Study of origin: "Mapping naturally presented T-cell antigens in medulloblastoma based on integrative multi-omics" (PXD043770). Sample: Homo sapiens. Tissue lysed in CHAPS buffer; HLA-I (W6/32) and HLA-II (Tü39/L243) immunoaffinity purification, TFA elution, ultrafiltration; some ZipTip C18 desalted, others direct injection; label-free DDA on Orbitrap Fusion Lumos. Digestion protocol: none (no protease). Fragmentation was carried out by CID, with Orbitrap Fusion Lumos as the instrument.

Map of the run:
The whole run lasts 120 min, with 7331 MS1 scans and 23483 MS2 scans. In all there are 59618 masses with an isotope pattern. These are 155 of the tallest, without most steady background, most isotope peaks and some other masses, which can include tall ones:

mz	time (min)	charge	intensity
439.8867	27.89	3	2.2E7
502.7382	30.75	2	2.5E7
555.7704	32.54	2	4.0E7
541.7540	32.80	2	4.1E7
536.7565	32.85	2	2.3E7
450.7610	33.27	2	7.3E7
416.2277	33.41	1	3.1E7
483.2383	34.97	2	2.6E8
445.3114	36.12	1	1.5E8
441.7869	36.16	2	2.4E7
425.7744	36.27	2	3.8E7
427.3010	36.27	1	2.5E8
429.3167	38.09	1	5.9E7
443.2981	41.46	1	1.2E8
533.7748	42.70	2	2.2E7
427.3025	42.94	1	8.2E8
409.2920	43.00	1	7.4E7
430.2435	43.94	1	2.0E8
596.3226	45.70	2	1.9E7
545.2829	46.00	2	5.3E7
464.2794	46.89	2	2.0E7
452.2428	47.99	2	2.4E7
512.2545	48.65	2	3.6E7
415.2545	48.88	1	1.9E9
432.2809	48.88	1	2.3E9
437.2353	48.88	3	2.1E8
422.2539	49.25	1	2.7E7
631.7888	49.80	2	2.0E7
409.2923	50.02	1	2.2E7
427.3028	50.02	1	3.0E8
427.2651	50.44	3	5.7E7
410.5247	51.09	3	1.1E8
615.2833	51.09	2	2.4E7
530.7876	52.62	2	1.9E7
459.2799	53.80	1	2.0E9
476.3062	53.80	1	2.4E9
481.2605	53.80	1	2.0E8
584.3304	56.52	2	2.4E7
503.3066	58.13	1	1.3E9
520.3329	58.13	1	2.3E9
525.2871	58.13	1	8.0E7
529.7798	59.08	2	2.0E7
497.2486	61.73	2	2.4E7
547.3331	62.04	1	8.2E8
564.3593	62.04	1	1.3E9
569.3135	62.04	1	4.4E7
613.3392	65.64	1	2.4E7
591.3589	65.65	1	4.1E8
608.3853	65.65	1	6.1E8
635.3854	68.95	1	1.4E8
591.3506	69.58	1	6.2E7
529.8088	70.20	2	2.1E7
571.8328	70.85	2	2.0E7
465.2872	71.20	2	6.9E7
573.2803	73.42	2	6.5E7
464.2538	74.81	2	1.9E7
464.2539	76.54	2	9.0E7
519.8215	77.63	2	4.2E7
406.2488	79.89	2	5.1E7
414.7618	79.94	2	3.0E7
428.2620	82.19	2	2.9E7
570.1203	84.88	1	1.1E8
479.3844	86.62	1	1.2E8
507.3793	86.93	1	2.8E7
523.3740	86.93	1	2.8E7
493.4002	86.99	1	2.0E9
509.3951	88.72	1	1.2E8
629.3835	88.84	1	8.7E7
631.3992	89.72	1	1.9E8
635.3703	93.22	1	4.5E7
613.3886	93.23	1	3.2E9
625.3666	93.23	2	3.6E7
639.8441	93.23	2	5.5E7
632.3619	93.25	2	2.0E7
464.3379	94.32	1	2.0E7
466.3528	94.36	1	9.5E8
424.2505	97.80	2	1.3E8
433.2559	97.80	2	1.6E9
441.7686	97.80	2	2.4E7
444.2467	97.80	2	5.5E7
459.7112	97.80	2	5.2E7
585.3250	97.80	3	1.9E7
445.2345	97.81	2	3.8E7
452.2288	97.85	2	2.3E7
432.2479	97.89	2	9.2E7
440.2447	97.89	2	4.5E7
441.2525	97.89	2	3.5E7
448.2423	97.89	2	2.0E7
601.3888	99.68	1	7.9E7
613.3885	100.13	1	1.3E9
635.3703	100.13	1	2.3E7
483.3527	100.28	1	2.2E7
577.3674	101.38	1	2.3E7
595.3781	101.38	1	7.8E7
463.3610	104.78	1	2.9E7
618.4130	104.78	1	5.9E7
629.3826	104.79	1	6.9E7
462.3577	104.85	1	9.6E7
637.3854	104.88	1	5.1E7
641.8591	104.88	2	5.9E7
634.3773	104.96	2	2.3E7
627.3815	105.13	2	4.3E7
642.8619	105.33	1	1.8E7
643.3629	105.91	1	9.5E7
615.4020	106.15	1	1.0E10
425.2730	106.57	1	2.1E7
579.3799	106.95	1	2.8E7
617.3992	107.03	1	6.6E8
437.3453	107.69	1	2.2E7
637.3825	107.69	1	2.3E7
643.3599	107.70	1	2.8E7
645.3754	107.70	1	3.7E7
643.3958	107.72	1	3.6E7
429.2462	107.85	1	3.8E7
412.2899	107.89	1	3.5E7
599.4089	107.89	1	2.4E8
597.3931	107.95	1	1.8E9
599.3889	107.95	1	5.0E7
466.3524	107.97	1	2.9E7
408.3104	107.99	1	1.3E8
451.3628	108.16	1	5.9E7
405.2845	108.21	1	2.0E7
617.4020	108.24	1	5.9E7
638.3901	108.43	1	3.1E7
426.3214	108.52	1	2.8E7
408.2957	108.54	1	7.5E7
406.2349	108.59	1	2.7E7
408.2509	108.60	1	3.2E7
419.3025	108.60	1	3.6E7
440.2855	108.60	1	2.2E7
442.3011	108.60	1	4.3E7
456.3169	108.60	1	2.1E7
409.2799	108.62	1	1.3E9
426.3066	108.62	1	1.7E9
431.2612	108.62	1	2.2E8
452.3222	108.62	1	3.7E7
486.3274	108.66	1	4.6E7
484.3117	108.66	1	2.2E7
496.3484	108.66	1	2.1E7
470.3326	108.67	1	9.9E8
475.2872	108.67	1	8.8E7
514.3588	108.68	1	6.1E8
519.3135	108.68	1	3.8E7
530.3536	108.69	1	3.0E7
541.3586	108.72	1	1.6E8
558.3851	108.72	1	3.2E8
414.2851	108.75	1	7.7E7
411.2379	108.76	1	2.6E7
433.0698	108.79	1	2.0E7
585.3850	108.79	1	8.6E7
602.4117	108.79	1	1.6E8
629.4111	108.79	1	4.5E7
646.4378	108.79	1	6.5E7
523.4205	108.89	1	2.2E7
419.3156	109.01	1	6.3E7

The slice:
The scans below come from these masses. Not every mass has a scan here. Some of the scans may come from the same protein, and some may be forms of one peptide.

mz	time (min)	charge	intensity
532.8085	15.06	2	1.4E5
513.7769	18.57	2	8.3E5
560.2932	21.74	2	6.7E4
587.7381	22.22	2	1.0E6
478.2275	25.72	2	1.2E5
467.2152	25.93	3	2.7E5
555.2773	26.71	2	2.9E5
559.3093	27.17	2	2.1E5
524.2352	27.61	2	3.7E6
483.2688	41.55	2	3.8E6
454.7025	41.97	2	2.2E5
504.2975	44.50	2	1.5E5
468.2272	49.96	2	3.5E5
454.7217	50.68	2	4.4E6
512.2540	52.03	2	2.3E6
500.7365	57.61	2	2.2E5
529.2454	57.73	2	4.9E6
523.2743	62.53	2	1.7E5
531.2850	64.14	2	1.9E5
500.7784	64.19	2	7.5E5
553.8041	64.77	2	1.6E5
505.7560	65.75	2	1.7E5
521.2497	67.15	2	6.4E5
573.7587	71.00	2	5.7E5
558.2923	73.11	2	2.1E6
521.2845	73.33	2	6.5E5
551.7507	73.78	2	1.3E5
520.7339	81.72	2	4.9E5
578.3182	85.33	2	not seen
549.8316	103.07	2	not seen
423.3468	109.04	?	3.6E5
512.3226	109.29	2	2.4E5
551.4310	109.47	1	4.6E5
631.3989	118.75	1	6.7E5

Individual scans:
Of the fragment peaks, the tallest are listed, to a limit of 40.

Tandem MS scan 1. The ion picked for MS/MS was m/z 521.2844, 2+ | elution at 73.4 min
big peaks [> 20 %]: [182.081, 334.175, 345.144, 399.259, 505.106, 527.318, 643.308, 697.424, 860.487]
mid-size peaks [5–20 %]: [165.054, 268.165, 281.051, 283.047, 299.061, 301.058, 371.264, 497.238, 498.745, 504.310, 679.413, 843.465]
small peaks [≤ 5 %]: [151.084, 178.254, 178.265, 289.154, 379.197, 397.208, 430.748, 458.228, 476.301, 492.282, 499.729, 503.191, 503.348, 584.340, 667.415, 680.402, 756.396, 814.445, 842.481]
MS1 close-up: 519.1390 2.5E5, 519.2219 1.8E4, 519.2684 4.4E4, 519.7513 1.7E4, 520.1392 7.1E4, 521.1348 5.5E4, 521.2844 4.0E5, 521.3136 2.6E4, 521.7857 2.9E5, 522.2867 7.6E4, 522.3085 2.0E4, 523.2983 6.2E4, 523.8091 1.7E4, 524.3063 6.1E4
Leading candidate: LTALQGLYY
Confidence: 0.99
Matched peaks: y(1) 182.081, y(2) 345.144, y(3) 458.228, y(5) 643.308, y(6) 756.396, b(4) 399.259, b(5) 527.318, b(6) 584.340, b(7) 697.424, b(8) 860.487, y(4)-H2O 497.238, b(3)-H2O 268.165, b(7)-H2O 679.413, b(7)-NH3 680.402, b(8)-H2O 842.481, b(8)-NH3 843.465, a(4) 371.264, int(GLY) 334.175

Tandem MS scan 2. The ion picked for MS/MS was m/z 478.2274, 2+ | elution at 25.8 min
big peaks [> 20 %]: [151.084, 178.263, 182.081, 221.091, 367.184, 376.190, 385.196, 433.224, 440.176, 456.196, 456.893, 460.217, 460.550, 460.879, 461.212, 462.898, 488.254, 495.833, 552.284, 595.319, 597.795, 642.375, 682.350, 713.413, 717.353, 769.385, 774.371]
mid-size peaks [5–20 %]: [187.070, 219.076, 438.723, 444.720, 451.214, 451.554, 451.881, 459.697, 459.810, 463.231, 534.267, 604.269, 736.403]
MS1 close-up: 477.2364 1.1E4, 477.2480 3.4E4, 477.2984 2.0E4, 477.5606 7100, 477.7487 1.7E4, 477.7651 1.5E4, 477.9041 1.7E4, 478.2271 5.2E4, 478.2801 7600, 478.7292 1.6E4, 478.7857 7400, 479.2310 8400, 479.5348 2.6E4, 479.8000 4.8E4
Leading candidate: GESSSRLGY
Confidence: 0.99
Matched peaks: y(1) 182.081, y(5) 595.319, y(6) 682.350, y(7) 769.385, y(7)^2 385.196, b(2) 187.070, b(6) 604.269, b(7) 717.353, b(8) 774.371, y(2)-H2O 221.091, y(7)-H2O^2 376.190

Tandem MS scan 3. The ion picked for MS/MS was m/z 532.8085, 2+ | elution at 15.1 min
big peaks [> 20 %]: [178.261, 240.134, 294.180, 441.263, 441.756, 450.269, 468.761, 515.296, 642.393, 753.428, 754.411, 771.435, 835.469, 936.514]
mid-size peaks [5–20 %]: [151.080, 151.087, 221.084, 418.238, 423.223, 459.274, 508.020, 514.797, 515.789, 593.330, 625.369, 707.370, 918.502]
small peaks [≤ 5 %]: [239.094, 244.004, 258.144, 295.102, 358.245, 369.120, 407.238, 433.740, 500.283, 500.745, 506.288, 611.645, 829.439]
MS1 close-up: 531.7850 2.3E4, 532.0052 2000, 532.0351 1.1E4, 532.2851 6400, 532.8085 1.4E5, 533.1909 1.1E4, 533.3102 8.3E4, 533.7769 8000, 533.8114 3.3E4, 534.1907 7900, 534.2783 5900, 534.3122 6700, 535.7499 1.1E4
Leading candidate: KTKNAVEKF
Confidence: 0.99
Matched peaks: y(2) 294.180, y(3) 423.223, y(5) 593.330, y(6) 707.370, y(7) 835.469, y(7)^2 418.238, y(8) 936.514, y(8)^2 468.761, b(3) 358.245, b(6) 642.393, b(7) 771.435, b(8)^2 450.269, y(8)-H2O 918.502, b(6)-NH3 625.369, b(7)-H2O 753.428, b(7)-NH3 754.411, b(8)-H2O^2 441.263, b(8)-NH3^2 441.756, int(EK-H2O) 240.134, int(EK) 258.144

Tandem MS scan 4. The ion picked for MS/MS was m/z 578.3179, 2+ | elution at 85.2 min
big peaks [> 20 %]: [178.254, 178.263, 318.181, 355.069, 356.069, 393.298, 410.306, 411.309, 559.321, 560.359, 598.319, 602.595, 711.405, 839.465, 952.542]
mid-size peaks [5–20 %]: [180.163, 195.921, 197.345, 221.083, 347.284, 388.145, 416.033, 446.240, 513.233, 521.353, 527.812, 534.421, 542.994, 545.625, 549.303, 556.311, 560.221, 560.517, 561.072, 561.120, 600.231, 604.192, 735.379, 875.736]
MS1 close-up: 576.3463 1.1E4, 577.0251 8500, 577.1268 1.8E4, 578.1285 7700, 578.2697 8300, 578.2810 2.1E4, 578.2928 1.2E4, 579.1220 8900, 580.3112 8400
Leading candidate: unidentified

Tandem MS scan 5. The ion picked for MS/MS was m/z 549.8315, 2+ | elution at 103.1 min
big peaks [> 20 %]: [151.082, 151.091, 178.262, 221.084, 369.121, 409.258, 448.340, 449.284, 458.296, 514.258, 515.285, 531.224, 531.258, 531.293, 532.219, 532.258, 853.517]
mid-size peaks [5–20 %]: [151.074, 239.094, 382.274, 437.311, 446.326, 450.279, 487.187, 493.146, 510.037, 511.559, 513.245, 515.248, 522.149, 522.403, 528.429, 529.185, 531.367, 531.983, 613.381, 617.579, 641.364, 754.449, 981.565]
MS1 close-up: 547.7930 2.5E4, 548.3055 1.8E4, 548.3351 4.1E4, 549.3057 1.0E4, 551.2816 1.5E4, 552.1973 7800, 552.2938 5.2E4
Leading candidate: ILIDWLVQV
Confidence: 0.85
Matched peaks: y(4) 458.296, b(5) 641.364, b(6) 754.449, b(7) 853.517

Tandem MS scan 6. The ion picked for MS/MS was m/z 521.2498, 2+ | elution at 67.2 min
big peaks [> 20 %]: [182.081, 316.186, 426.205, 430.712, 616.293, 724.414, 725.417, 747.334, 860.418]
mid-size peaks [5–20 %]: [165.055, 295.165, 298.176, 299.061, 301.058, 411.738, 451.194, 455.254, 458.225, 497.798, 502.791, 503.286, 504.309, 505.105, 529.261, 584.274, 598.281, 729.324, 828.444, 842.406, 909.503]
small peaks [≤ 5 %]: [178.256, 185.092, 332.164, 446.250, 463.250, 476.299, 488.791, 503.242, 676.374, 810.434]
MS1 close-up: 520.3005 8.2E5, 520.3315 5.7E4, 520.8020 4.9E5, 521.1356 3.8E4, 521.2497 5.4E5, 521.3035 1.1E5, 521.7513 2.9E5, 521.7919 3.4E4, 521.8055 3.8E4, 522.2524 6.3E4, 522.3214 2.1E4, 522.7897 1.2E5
Leading candidate: QSEIASMLY
Confidence: 0.99
Matched peaks: y(1) 182.081, y(2) 295.165, y(3) 426.205, y(5) 584.274, b(4) 458.225, b(5) 529.261, b(6) 616.293, b(7) 747.334, b(8) 860.418, b(6)-H2O 598.281, b(7)-H2O 729.324, b(8)-H2O 842.406, int(SML) 332.164

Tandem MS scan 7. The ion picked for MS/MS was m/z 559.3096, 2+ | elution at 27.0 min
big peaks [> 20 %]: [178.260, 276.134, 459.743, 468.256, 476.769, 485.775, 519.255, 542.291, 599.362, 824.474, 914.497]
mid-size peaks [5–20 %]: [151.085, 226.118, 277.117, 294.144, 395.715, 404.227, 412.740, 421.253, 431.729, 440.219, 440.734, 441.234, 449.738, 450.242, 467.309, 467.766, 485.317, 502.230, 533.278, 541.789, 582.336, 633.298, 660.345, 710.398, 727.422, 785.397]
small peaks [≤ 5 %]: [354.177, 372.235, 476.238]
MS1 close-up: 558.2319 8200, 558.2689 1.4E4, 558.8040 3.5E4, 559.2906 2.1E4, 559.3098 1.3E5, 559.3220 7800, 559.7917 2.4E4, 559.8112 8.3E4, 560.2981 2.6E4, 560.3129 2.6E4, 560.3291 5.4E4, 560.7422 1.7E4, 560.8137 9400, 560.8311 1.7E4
Leading candidate: RSKLNPQQF
Confidence: 0.99
Matched peaks: y(2) 294.144, y(4) 519.255, y(5) 633.298, b(3) 372.235, b(4) 485.317, b(5) 599.362, b(7) 824.474, b(7)^2 412.740, b(8)^2 476.769, y(2)-H2O 276.134, y(2)-NH3 277.117, y(4)-NH3 502.230, b(4)-H2O 467.309, b(5)-NH3 582.336, b(7)-NH3^2 404.227, b(8)-H2O^2 467.766, b(8)-NH3^2 468.256, int(PQ) 226.118, int(PQQ) 354.177

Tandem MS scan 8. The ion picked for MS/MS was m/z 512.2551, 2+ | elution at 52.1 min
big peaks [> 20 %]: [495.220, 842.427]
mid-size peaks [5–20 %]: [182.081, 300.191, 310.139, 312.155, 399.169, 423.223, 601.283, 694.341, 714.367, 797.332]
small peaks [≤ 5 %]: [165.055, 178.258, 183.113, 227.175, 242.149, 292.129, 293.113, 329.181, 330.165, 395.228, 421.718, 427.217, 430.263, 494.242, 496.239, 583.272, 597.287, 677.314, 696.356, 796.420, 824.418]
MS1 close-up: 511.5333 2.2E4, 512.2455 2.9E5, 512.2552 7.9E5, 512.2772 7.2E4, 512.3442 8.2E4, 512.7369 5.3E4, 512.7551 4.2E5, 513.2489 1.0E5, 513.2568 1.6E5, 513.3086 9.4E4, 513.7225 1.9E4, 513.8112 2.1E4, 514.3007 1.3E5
Leading candidate: LSEPSSLQY
Confidence: 0.99
Matched peaks: y(1) 182.081, y(2) 310.139, y(3) 423.223, y(5) 597.287, y(6) 694.341, b(3) 330.165, b(4) 427.217, b(6) 601.283, b(7) 714.367, b(8) 842.427, y(2)-H2O 292.129, y(2)-NH3 293.113, y(6)-NH3 677.314, b(2)-H2O 183.113, b(3)-H2O 312.155, b(5)-H2O 496.239, b(6)-H2O 583.272, b(7)-H2O 696.356, b(8)-H2O 824.418, int(LQ) 242.149, int(SLQ) 329.181

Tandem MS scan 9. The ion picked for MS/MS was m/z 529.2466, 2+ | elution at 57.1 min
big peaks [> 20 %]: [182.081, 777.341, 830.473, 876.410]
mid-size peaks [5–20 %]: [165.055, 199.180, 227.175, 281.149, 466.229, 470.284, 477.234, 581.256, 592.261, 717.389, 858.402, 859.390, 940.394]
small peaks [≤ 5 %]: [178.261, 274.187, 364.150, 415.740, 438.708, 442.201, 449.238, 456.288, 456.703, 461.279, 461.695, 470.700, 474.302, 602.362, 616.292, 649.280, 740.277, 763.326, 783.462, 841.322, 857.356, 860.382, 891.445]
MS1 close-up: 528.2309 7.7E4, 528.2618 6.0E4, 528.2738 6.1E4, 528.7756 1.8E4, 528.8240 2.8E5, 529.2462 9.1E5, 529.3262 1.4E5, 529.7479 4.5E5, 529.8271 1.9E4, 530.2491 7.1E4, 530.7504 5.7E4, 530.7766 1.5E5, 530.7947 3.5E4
Leading candidate: FTDIDGQVY
Confidence: 0.99
Matched peaks: y(1) 182.081, y(2) 281.149, y(4) 466.229, y(5) 581.256, b(3) 364.150, b(4) 477.234, b(5) 592.261, b(6) 649.280, b(7) 777.341, b(8) 876.410, b(8)-H2O 858.402, b(8)-NH3 859.390, a(4) 449.238
Probable second peptide in the scan: ILLDQTVRV, 2+, precursor 528.82. Ions: b(2) 227.175, y(2) 274.187, y(4) 474.302, y(5) 602.362, y(6) 717.389, b(7) 783.462, y(7) 830.473

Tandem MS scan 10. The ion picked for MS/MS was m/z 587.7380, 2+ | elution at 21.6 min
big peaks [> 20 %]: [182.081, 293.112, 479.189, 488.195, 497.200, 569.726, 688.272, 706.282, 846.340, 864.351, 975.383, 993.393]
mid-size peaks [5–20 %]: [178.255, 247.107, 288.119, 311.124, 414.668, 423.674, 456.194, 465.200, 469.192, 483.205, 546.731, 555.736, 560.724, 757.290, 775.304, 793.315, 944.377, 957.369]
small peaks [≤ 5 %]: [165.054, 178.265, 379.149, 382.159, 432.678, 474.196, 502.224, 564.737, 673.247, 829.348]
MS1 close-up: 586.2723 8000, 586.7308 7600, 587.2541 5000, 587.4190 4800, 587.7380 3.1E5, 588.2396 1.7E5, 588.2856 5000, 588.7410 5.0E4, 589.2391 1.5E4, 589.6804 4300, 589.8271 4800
Leading candidate: ETDRGM[+15.9949]SAEY
Confidence: 0.99
Matched peaks: y(1) 182.081, y(2) 311.124, y(3) 382.159, y(4) 469.192, y(6) 673.247, y(7) 829.348, y(8) 944.377, b(4) 502.224, b(6) 706.282, b(7) 793.315, b(8) 864.351, b(8)^2 432.678, b(9) 993.393, b(9)^2 497.200, y(2)-H2O 293.112, b(6)-H2O 688.272, b(7)-H2O 775.304, b(8)-H2O 846.340, b(8)-H2O^2 423.674, b(9)-H2O 975.383, b(9)-H2O^2 488.195, p-CH4SO^2 555.736, int(SAE) 288.119

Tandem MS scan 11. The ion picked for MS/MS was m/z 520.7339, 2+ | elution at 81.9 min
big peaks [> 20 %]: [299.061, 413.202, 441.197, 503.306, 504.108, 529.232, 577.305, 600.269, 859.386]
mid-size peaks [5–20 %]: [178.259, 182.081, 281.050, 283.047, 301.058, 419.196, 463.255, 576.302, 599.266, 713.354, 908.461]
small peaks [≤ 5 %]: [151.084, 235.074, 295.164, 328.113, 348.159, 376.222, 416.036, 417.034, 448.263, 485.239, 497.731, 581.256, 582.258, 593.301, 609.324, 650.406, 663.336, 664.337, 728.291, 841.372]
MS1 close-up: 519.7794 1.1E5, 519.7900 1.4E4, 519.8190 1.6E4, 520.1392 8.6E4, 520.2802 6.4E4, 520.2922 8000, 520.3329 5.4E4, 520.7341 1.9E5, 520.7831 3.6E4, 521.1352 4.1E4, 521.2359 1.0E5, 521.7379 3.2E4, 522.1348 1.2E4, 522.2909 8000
Relative to scan 6, the neutral mass is about 1.03 Da lighter. Shared peaks include that scan's y(1) and y(2). Moved by the same mass: that scan's b(8) to 859.386.
Leading candidate: [-17.0265]-QSEIASM[+15.9949]LY
Confidence: 0.99
Matched peaks: y(1) 182.081, y(2) 295.164, y(4) 529.232, y(5) 600.269, y(6) 713.354, b(3) 328.113, b(4) 441.197, b(6) 599.266, b(8) 859.386, y(5)-H2O 582.258, b(6)-H2O 581.256, b(7)-H2O 728.291, b(8)-H2O 841.372, a(4) 413.202, int(SM[+15.9949]) 235.074, int(SM[+15.9949]L) 348.159, int(IASM[+15.9949]) 419.196
Probable second peptide in the scan: YLAVESPFL, 2+, precursor 519.78. Ions: y(3) 376.222, y(4) 463.255, b(5) 576.302, b(6) 663.336

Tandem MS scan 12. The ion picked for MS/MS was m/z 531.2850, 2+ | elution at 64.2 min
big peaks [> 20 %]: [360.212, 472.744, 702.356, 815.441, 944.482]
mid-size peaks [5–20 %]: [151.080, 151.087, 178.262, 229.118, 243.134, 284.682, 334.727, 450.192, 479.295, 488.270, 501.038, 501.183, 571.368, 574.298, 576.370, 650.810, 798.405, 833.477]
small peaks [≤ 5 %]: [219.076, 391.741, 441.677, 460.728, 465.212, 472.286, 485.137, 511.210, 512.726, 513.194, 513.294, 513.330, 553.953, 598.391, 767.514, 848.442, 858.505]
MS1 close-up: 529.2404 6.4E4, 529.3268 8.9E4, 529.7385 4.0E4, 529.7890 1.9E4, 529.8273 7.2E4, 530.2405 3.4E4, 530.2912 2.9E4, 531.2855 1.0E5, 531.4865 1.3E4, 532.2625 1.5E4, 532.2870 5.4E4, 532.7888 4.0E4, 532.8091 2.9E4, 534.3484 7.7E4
Leading candidate: FLNQAQIEV
Confidence: 0.99
Matched peaks: y(3) 360.212, y(4) 488.270, b(5) 574.298, b(6) 702.356, b(7) 815.441, b(8) 944.482, y(2)-H2O 229.118, int(IE) 243.134

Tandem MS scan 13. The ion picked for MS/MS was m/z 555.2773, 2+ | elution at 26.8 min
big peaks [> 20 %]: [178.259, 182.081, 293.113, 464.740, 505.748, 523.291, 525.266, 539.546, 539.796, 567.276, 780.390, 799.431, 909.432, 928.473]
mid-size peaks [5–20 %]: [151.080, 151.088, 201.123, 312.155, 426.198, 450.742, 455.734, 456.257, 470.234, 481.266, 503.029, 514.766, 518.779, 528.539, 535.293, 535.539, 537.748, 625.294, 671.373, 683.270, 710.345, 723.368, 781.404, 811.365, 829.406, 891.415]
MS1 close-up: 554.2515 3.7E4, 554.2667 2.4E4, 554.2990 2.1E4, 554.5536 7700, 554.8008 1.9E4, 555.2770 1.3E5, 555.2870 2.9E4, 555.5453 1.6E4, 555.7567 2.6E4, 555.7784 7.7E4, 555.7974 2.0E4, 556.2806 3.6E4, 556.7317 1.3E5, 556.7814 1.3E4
Leading candidate: VTEGGVKQEY
Confidence: 0.99
Matched peaks: y(1) 182.081, y(4) 567.276, y(6) 723.368, y(7) 780.390, y(8) 909.432, y(9)^2 505.748, b(2) 201.123, b(7) 671.373, b(8) 799.431, b(9) 928.473, b(9)^2 464.740, y(2)-H2O 293.113, y(8)-H2O 891.415, b(3)-H2O 312.155, b(5)-H2O 426.198, b(6)-H2O 525.266, b(9)-H2O^2 455.734

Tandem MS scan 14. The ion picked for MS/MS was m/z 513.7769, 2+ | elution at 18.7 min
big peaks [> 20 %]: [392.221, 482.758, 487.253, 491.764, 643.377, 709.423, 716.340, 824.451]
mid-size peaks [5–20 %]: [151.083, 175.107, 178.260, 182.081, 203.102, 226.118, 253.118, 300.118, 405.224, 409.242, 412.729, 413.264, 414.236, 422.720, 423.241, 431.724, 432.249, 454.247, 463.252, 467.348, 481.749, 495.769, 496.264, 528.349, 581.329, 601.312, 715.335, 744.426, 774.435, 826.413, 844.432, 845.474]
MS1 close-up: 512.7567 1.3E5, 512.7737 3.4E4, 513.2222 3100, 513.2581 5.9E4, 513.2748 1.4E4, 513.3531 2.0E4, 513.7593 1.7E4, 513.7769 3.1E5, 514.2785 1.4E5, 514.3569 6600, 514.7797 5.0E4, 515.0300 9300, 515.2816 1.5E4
Leading candidate: TTDKKSLAY
Confidence: 0.99
Matched peaks: y(1) 182.081, y(2) 253.118, y(5) 581.329, y(6) 709.423, y(7) 824.451, y(7)^2 412.729, y(8)^2 463.252, b(2) 203.102, b(7) 774.435, b(8) 845.474, b(8)^2 423.241, y(8)-H2O^2 454.247, b(3)-H2O 300.118, b(8)-H2O^2 414.236, a(2) 175.107

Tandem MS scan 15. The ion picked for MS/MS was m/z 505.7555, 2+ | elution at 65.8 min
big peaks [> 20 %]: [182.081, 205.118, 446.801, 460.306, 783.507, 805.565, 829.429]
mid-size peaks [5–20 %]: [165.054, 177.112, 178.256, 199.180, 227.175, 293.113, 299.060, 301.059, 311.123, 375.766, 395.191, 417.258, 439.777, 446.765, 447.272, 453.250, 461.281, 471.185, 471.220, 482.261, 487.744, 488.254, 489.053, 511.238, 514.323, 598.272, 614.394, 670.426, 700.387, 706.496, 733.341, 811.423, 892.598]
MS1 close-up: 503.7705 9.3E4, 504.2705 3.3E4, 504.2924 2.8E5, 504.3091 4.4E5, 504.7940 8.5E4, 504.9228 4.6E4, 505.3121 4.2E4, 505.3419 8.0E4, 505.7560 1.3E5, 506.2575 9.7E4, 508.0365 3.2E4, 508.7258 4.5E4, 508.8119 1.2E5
Leading candidate: LLDASSLEY
Confidence: 0.99
Matched peaks: y(1) 182.081, y(2) 311.123, y(4) 511.238, y(5) 598.272, b(2) 227.175, b(7) 700.387, b(8) 829.429, y(2)-H2O 293.113, b(5)-H2O 482.261, b(8)-H2O 811.423, a(2) 199.180

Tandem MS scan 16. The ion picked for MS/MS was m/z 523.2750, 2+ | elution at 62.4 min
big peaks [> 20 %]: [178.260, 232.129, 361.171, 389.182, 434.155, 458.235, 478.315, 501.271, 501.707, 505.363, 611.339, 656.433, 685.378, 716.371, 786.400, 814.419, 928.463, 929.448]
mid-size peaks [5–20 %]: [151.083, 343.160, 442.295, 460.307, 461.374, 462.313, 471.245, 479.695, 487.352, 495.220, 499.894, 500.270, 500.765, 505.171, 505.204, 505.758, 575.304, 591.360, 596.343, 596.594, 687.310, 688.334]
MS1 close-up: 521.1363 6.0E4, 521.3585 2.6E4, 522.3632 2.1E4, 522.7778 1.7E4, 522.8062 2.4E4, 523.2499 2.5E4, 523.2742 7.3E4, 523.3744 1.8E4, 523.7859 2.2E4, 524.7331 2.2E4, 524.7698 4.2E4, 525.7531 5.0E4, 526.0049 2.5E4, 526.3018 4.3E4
Leading candidate: ILDETLENV
Confidence: 0.99
Matched peaks: y(2) 232.129, y(3) 361.171, y(5) 575.304, b(4) 471.245, b(6) 685.378, b(7) 814.419, b(8) 928.463, y(3)-H2O 343.160

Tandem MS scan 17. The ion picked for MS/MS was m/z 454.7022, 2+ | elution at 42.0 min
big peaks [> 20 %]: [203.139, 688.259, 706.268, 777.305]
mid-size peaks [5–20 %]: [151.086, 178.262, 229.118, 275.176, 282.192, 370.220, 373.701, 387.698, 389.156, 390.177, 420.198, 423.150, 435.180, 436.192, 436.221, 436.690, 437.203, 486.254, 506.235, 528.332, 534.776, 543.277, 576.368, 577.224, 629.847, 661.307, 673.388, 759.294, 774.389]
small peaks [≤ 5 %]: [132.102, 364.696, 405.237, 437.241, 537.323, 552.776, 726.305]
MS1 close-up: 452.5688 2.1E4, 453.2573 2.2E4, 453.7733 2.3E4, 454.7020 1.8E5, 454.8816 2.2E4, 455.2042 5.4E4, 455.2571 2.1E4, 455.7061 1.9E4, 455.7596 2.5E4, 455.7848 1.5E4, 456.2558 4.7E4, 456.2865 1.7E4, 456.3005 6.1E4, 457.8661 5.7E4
Leading candidate: YSDGPGEAL
Confidence: 0.99
Matched peaks: y(1) 132.102, y(2) 203.139, y(5) 486.254, y(6) 543.277, b(4) 423.150, b(6) 577.224, b(7) 706.268, b(8) 777.305, b(7)-H2O 688.259, b(8)-H2O 759.294

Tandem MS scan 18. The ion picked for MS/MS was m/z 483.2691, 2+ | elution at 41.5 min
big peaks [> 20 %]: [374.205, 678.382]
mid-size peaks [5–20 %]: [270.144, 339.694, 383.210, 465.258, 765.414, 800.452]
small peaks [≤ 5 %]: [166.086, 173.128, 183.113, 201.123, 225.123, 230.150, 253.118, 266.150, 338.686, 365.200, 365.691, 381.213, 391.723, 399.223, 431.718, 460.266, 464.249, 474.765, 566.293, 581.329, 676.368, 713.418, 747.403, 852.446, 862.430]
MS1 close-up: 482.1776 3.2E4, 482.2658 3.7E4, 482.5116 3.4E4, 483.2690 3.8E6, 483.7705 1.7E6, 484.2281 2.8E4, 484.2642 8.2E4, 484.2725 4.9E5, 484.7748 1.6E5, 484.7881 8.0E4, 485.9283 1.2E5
Leading candidate: LSSPVTKSF
Confidence: 0.99
Matched peaks: y(1) 166.086, y(2) 253.118, y(3) 381.213, y(5) 581.329, y(6) 678.382, y(6)^2 339.694, y(7) 765.414, y(7)^2 383.210, y(8) 852.446, b(2) 201.123, b(7) 713.418, b(8) 800.452, y(4)-H2O 464.249, y(7)-H2O 747.403, y(7)-H2O^2 374.205, b(2)-H2O 183.113, b(3)-H2O 270.144, b(8)-H2O^2 391.723, a(2) 173.128, int(TK) 230.150

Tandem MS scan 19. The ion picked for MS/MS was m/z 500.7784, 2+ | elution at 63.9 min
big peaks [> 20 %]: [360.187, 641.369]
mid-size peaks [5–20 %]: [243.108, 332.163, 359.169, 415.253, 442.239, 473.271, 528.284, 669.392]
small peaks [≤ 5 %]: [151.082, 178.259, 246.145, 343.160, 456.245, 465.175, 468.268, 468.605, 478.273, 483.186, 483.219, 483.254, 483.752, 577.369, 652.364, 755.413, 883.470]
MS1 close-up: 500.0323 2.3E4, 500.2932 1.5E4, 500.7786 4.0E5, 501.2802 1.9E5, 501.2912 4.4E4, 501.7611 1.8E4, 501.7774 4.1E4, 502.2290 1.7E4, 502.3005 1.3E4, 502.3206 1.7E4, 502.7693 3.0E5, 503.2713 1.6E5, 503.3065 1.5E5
Leading candidate: ALM[+15.9949]PVLNQV
Confidence: 0.99
Matched peaks: y(2) 246.145, y(3) 360.187, y(4) 473.271, y(6) 669.392, b(3) 332.163, b(5) 528.284, b(6) 641.369, b(7) 755.413, b(8) 883.470, y(3)-NH3 343.160, y(4)-NH3 456.245, y(6)-NH3 652.364, b(6)-CH4SO 577.369, int(NQ) 243.108

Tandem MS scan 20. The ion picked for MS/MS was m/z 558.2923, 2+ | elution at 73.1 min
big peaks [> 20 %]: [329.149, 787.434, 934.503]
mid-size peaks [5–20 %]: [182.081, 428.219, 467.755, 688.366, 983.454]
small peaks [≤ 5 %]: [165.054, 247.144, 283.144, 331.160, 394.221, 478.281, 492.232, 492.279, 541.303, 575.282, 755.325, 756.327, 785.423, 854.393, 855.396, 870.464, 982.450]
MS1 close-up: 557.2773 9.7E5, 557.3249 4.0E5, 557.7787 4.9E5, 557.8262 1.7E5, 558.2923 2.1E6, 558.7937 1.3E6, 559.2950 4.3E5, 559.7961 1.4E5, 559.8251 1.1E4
Leading candidate: KSDPFLVFY
Confidence: 0.99
Matched peaks: y(1) 182.081, y(2) 329.149, y(4) 541.303, y(6) 785.423, b(3) 331.160, b(4) 428.219, b(5) 575.282, b(6) 688.366, b(7) 787.434, b(7)^2 394.221, b(8) 934.503, b(8)^2 467.755, int(VF) 247.144

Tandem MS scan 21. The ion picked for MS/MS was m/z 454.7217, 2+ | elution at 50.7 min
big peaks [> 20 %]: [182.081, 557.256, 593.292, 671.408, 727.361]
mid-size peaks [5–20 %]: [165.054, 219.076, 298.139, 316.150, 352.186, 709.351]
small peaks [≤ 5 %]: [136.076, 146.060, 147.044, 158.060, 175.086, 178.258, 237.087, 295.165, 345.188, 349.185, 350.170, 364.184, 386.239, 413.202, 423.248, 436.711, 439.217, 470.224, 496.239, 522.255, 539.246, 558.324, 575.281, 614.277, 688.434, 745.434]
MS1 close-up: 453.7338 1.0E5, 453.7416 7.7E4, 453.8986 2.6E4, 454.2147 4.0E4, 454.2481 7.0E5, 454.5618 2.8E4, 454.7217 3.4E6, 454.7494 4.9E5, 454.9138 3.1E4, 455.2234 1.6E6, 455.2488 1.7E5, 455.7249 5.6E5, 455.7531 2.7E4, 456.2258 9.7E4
Leading candidate: LSDPGSGLY
Confidence: 0.99
Matched peaks: y(1) 182.081, y(2) 295.165, y(3) 352.186, y(4) 439.217, y(5) 496.239, y(6) 593.292, b(3) 316.150, b(4) 413.202, b(5) 470.224, b(6) 557.256, b(7) 614.277, b(8) 727.361, y(6)-H2O 575.281, b(3)-H2O 298.139, b(6)-H2O 539.246, b(8)-H2O 709.351, imm Y 136.076

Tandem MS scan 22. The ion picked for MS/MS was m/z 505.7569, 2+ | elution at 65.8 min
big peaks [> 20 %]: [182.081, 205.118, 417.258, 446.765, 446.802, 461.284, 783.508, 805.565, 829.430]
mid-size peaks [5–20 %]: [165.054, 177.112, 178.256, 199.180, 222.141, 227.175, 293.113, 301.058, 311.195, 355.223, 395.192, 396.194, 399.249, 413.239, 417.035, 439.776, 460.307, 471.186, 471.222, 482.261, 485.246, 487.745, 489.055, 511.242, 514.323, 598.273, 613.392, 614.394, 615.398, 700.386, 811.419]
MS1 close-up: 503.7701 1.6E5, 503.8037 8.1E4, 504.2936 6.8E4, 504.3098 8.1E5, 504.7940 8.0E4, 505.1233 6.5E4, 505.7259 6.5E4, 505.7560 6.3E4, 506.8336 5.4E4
Same precursor as scan 15 and at about the same time. Recurring here: scan 15's b(2), b(7), b(8), y(1), y(4) and y(5).
Leading candidate: LLDASSLEY
Confidence: 0.99
Matched peaks: y(1) 182.081, y(4) 511.242, y(5) 598.273, b(2) 227.175, b(4) 413.239, b(7) 700.386, b(8) 829.430, y(2)-H2O 293.113, b(5)-H2O 482.261, b(8)-H2O 811.419, a(2) 199.180

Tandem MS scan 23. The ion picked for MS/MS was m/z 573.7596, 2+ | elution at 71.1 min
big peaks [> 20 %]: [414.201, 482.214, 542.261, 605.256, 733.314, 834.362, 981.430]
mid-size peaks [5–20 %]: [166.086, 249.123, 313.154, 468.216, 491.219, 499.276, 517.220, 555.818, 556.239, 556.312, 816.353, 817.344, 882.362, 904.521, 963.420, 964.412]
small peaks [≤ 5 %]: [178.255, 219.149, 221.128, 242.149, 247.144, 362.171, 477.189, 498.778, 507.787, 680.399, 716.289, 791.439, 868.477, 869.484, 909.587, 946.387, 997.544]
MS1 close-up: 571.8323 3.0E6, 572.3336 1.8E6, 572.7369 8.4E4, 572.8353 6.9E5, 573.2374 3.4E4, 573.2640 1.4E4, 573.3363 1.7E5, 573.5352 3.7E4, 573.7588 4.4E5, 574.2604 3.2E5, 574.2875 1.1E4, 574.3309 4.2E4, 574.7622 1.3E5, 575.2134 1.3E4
Leading candidate: FVDDQQTFF
Confidence: 0.99
Matched peaks: y(1) 166.086, y(2) 313.154, y(3) 414.201, y(4) 542.261, b(2) 247.144, b(3) 362.171, b(5) 605.256, b(6) 733.314, b(7) 834.362, b(8) 981.430, y(7)-H2O 882.362, b(6)-NH3 716.289, b(7)-H2O 816.353, b(8)-H2O 963.420, b(8)-NH3 964.412, a(2) 219.149, int(TF-CO) 221.128, int(TF) 249.123

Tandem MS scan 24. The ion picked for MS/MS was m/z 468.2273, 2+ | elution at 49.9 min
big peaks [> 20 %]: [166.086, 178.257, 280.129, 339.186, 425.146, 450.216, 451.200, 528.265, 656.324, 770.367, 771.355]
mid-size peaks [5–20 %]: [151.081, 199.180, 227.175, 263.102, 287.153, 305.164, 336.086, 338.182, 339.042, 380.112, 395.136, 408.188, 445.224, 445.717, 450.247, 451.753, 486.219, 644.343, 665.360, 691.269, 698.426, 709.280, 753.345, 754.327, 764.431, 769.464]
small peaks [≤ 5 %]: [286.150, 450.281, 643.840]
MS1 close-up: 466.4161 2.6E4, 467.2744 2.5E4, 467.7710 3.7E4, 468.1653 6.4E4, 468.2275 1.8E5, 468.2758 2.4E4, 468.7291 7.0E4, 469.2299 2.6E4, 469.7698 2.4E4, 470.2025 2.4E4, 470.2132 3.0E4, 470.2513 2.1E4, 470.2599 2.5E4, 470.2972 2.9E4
Leading candidate: IIDDAQNF
Confidence: 0.99
Matched peaks: y(1) 166.086, y(2) 280.129, y(3) 408.188, y(6) 709.280, b(2) 227.175, b(5) 528.265, b(6) 656.324, b(7) 770.367, y(2)-NH3 263.102, y(6)-H2O 691.269, b(7)-NH3 753.345, a(2) 199.180

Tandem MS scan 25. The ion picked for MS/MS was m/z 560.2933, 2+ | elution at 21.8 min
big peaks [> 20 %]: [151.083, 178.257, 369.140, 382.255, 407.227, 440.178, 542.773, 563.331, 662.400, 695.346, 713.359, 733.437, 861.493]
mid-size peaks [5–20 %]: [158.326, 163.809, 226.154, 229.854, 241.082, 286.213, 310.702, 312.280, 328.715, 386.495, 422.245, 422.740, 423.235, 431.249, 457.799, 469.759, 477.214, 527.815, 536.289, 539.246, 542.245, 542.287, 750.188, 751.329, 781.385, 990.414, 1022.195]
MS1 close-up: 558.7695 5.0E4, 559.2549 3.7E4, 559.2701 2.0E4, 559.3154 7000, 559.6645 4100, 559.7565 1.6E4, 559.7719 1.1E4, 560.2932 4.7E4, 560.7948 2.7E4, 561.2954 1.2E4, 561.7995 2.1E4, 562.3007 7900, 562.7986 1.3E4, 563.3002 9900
Leading candidate: EEQAVRPKY
Confidence: 0.99
Matched peaks: y(3) 407.227, y(4) 563.331, y(5) 662.400, y(6) 733.437, y(7) 861.493, y(7)^2 431.249, b(6) 713.359, b(8)^2 469.759, y(7)-NH3^2 422.740, b(2)-H2O 241.082, b(3)-H2O 369.140, b(4)-H2O 440.178, b(5)-H2O 539.246, b(6)-H2O 695.346, int(PK) 226.154, int(RPK) 382.255

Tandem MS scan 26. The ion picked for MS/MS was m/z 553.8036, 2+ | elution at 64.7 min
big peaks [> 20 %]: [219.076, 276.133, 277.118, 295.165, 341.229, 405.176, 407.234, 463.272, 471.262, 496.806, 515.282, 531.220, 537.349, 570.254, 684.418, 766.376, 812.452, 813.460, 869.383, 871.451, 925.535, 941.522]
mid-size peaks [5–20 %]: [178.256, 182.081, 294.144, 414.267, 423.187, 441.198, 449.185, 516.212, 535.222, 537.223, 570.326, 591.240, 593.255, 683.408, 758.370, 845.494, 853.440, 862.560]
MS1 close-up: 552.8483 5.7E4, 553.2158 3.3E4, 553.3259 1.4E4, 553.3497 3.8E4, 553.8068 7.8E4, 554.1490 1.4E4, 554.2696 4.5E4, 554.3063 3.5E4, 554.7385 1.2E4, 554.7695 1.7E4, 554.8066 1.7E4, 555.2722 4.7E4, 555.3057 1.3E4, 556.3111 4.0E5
Leading candidate: RALPVFEQF
Confidence: 0.99
Matched peaks: y(2) 294.144, y(3) 423.187, y(4) 570.254, y(6) 766.376, b(3) 341.229, b(5) 537.349, b(6) 684.418, b(7) 813.460, b(7)^2 407.234, b(8) 941.522, b(8)^2 471.262, y(2)-H2O 276.133, y(2)-NH3 277.118, y(3)-H2O 405.176

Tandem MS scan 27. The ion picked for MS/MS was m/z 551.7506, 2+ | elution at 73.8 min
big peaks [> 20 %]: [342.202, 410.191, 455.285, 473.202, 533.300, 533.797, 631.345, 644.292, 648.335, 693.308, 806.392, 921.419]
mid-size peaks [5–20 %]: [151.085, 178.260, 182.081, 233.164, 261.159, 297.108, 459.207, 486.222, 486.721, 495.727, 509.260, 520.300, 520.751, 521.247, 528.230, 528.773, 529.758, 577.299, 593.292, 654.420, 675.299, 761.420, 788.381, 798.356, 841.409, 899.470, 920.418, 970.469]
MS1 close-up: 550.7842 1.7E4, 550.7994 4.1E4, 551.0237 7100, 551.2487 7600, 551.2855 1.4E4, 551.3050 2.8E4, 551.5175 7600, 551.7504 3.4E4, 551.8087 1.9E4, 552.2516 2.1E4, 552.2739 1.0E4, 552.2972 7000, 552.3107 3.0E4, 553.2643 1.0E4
Leading candidate: ETEVSFLDY
Confidence: 0.99
Matched peaks: y(1) 182.081, y(2) 297.108, y(3) 410.191, y(5) 644.292, b(4) 459.207, b(6) 693.308, b(7) 806.392, b(8) 921.419, b(5)-H2O 528.230, b(6)-H2O 675.299, b(7)-H2O 788.381

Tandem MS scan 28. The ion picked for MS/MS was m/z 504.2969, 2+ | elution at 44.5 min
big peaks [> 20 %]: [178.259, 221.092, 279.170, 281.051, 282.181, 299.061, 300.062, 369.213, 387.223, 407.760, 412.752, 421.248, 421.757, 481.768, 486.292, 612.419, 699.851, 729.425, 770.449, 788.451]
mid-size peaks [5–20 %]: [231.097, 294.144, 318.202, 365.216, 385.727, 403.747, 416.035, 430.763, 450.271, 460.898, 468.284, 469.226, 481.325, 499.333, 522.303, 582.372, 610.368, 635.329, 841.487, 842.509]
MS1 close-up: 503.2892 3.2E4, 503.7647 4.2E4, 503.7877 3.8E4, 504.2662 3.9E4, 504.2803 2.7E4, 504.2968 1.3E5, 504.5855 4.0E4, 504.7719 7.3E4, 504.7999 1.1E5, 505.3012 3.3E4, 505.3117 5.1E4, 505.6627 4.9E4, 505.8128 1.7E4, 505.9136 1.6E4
Leading candidate: RTKITELF
Confidence: 0.70
Matched peaks: y(2) 279.170, b(4) 499.333, b(6) 729.425, b(6)^2 365.216, b(7) 842.509, b(7)^2 421.757, b(4)-H2O 481.325, b(5)-H2O 582.372, b(7)-H2O^2 412.752

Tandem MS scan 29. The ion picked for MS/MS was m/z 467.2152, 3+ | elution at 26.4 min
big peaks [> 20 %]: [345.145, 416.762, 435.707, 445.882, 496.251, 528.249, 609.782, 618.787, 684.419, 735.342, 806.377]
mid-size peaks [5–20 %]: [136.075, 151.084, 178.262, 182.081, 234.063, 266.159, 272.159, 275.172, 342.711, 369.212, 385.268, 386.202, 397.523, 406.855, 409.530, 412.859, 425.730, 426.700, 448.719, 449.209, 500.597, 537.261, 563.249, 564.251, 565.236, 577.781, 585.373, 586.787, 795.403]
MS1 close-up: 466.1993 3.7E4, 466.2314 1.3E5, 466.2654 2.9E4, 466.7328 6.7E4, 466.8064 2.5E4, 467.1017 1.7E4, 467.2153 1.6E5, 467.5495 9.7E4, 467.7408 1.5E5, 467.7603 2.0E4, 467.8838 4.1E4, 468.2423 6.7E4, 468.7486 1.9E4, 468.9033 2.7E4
Leading candidate: unidentified

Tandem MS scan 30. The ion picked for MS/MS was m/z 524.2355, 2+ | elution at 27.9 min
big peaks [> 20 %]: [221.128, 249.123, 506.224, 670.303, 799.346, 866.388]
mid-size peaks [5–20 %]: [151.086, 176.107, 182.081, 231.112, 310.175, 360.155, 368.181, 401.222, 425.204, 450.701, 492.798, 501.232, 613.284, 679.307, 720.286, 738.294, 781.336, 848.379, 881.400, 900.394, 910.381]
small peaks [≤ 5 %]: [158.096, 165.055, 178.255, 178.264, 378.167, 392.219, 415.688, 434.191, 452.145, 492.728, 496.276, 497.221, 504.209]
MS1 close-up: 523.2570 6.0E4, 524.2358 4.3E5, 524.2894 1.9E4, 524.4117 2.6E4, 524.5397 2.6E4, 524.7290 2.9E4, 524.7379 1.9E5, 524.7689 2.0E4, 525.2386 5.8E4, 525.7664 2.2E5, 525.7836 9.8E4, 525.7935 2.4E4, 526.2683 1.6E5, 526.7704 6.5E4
Leading candidate: FTEGSTDKY
Confidence: 0.99
Matched peaks: y(1) 182.081, y(2) 310.175, y(3) 425.204, y(5) 613.284, y(6) 670.303, y(7) 799.346, y(8) 900.394, y(8)^2 450.701, b(2) 249.123, b(3) 378.167, b(7) 738.294, b(8) 866.388, y(7)-H2O 781.336, b(2)-H2O 231.112, b(3)-H2O 360.155, b(5)-H2O 504.209, b(7)-H2O 720.286, b(8)-H2O 848.379, a(2) 221.128

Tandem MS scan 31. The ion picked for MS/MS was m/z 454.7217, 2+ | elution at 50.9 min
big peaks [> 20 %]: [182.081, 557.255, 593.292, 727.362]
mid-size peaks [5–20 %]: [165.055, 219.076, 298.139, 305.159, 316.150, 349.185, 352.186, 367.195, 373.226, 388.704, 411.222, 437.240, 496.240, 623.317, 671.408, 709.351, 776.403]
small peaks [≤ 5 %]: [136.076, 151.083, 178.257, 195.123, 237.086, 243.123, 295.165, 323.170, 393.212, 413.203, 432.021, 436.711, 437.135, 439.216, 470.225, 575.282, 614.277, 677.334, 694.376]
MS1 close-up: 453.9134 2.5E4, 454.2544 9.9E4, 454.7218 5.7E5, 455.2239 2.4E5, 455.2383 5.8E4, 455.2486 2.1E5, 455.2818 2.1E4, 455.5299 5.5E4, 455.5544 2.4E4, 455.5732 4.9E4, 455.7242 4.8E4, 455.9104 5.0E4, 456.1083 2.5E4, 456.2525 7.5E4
Same precursor as scan 21 and at about the same time. Shared peaks include that scan's b(7), b(8), y(1), y(2), y(3), y(4), y(5) and y(6).
Leading candidate: LSDPGSGLY
Confidence: 0.99
Matched peaks: y(1) 182.081, y(2) 295.165, y(3) 352.186, y(4) 439.216, y(5) 496.240, y(6) 593.292, b(3) 316.150, b(4) 413.203, b(5) 470.225, b(6) 557.255, b(7) 614.277, b(8) 727.362, y(6)-H2O 575.282, b(3)-H2O 298.139, b(8)-H2O 709.351, imm Y 136.076

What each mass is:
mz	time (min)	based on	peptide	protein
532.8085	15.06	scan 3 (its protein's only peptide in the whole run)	KTKNAVEKF	CNTRL (rests on one peptide)
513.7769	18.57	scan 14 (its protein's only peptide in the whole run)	TTDKKSLAY	PKN2 (rests on one peptide)
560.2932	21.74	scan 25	EEQAVRPKY	CCNB1
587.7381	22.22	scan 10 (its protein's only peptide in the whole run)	ETDRGM[+15.9949]SAEY	SAMM50 (rests on one peptide)
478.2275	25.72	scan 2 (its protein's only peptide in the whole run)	GESSSRLGY	AKNA (rests on one peptide)
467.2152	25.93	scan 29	unknown	-
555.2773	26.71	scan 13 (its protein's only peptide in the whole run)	VTEGGVKQEY	FBLL1 (rests on one peptide)
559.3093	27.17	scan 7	RSKLNPQQF	STT3A
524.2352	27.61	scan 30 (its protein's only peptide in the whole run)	FTEGSTDKY	SVEP1 (rests on one peptide)
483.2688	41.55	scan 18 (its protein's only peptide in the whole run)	LSSPVTKSF	IGKC (or a close relative) (rests on one peptide)
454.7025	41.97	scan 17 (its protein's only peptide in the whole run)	YSDGPGEAL	DDX3X (rests on one peptide)
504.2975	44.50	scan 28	RTKITELF (uncertain)	STAG2, if the peptide is right
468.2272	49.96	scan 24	IIDDAQNF	SLFN5
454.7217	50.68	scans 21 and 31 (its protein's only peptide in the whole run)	LSDPGSGLY	DEXI (rests on one peptide)
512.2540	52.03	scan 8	LSEPSSLQY	HMGCR
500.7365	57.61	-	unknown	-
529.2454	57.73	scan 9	FTDIDGQVY	WDR11
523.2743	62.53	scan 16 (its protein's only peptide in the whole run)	ILDETLENV	DCP2 (rests on one peptide)
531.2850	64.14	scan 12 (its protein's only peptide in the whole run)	FLNQAQIEV	DYRK1A (rests on one peptide)
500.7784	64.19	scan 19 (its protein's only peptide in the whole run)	ALM[+15.9949]PVLNQV	EXOSC6 (rests on one peptide)
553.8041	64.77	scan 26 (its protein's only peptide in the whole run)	RALPVFEQF	HECA (rests on one peptide)
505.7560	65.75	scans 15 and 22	LLDASSLEY	JAK1
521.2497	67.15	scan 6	QSEIASMLY	KANK2
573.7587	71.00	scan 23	FVDDQQTFF	DDB1
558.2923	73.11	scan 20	KSDPFLVFY	CPNE8 (or a close relative)
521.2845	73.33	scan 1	LTALQGLYY	STAG2
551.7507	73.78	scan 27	ETEVSFLDY	CPNE8
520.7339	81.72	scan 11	[-17.0265]-QSEIASM[+15.9949]LY	KANK2
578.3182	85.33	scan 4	unknown	-
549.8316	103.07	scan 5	ILIDWLVQV	CCNB1
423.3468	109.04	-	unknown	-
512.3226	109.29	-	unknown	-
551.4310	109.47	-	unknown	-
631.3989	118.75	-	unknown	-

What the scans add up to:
- Scans 5 and 25: 2 peptides of G2/mitotic-specific cyclin-B1 (CCNB1, P14635). These scans cover residues 183-191 and 204-212 of its 433 residues.
- Scans 20 and 27: 2 peptides of Copine-8 (CPNE8, Q86YQ8). These scans cover residues 177-185 and 293-301 of its 564 residues. 1 of the peptides could also come from a close relative.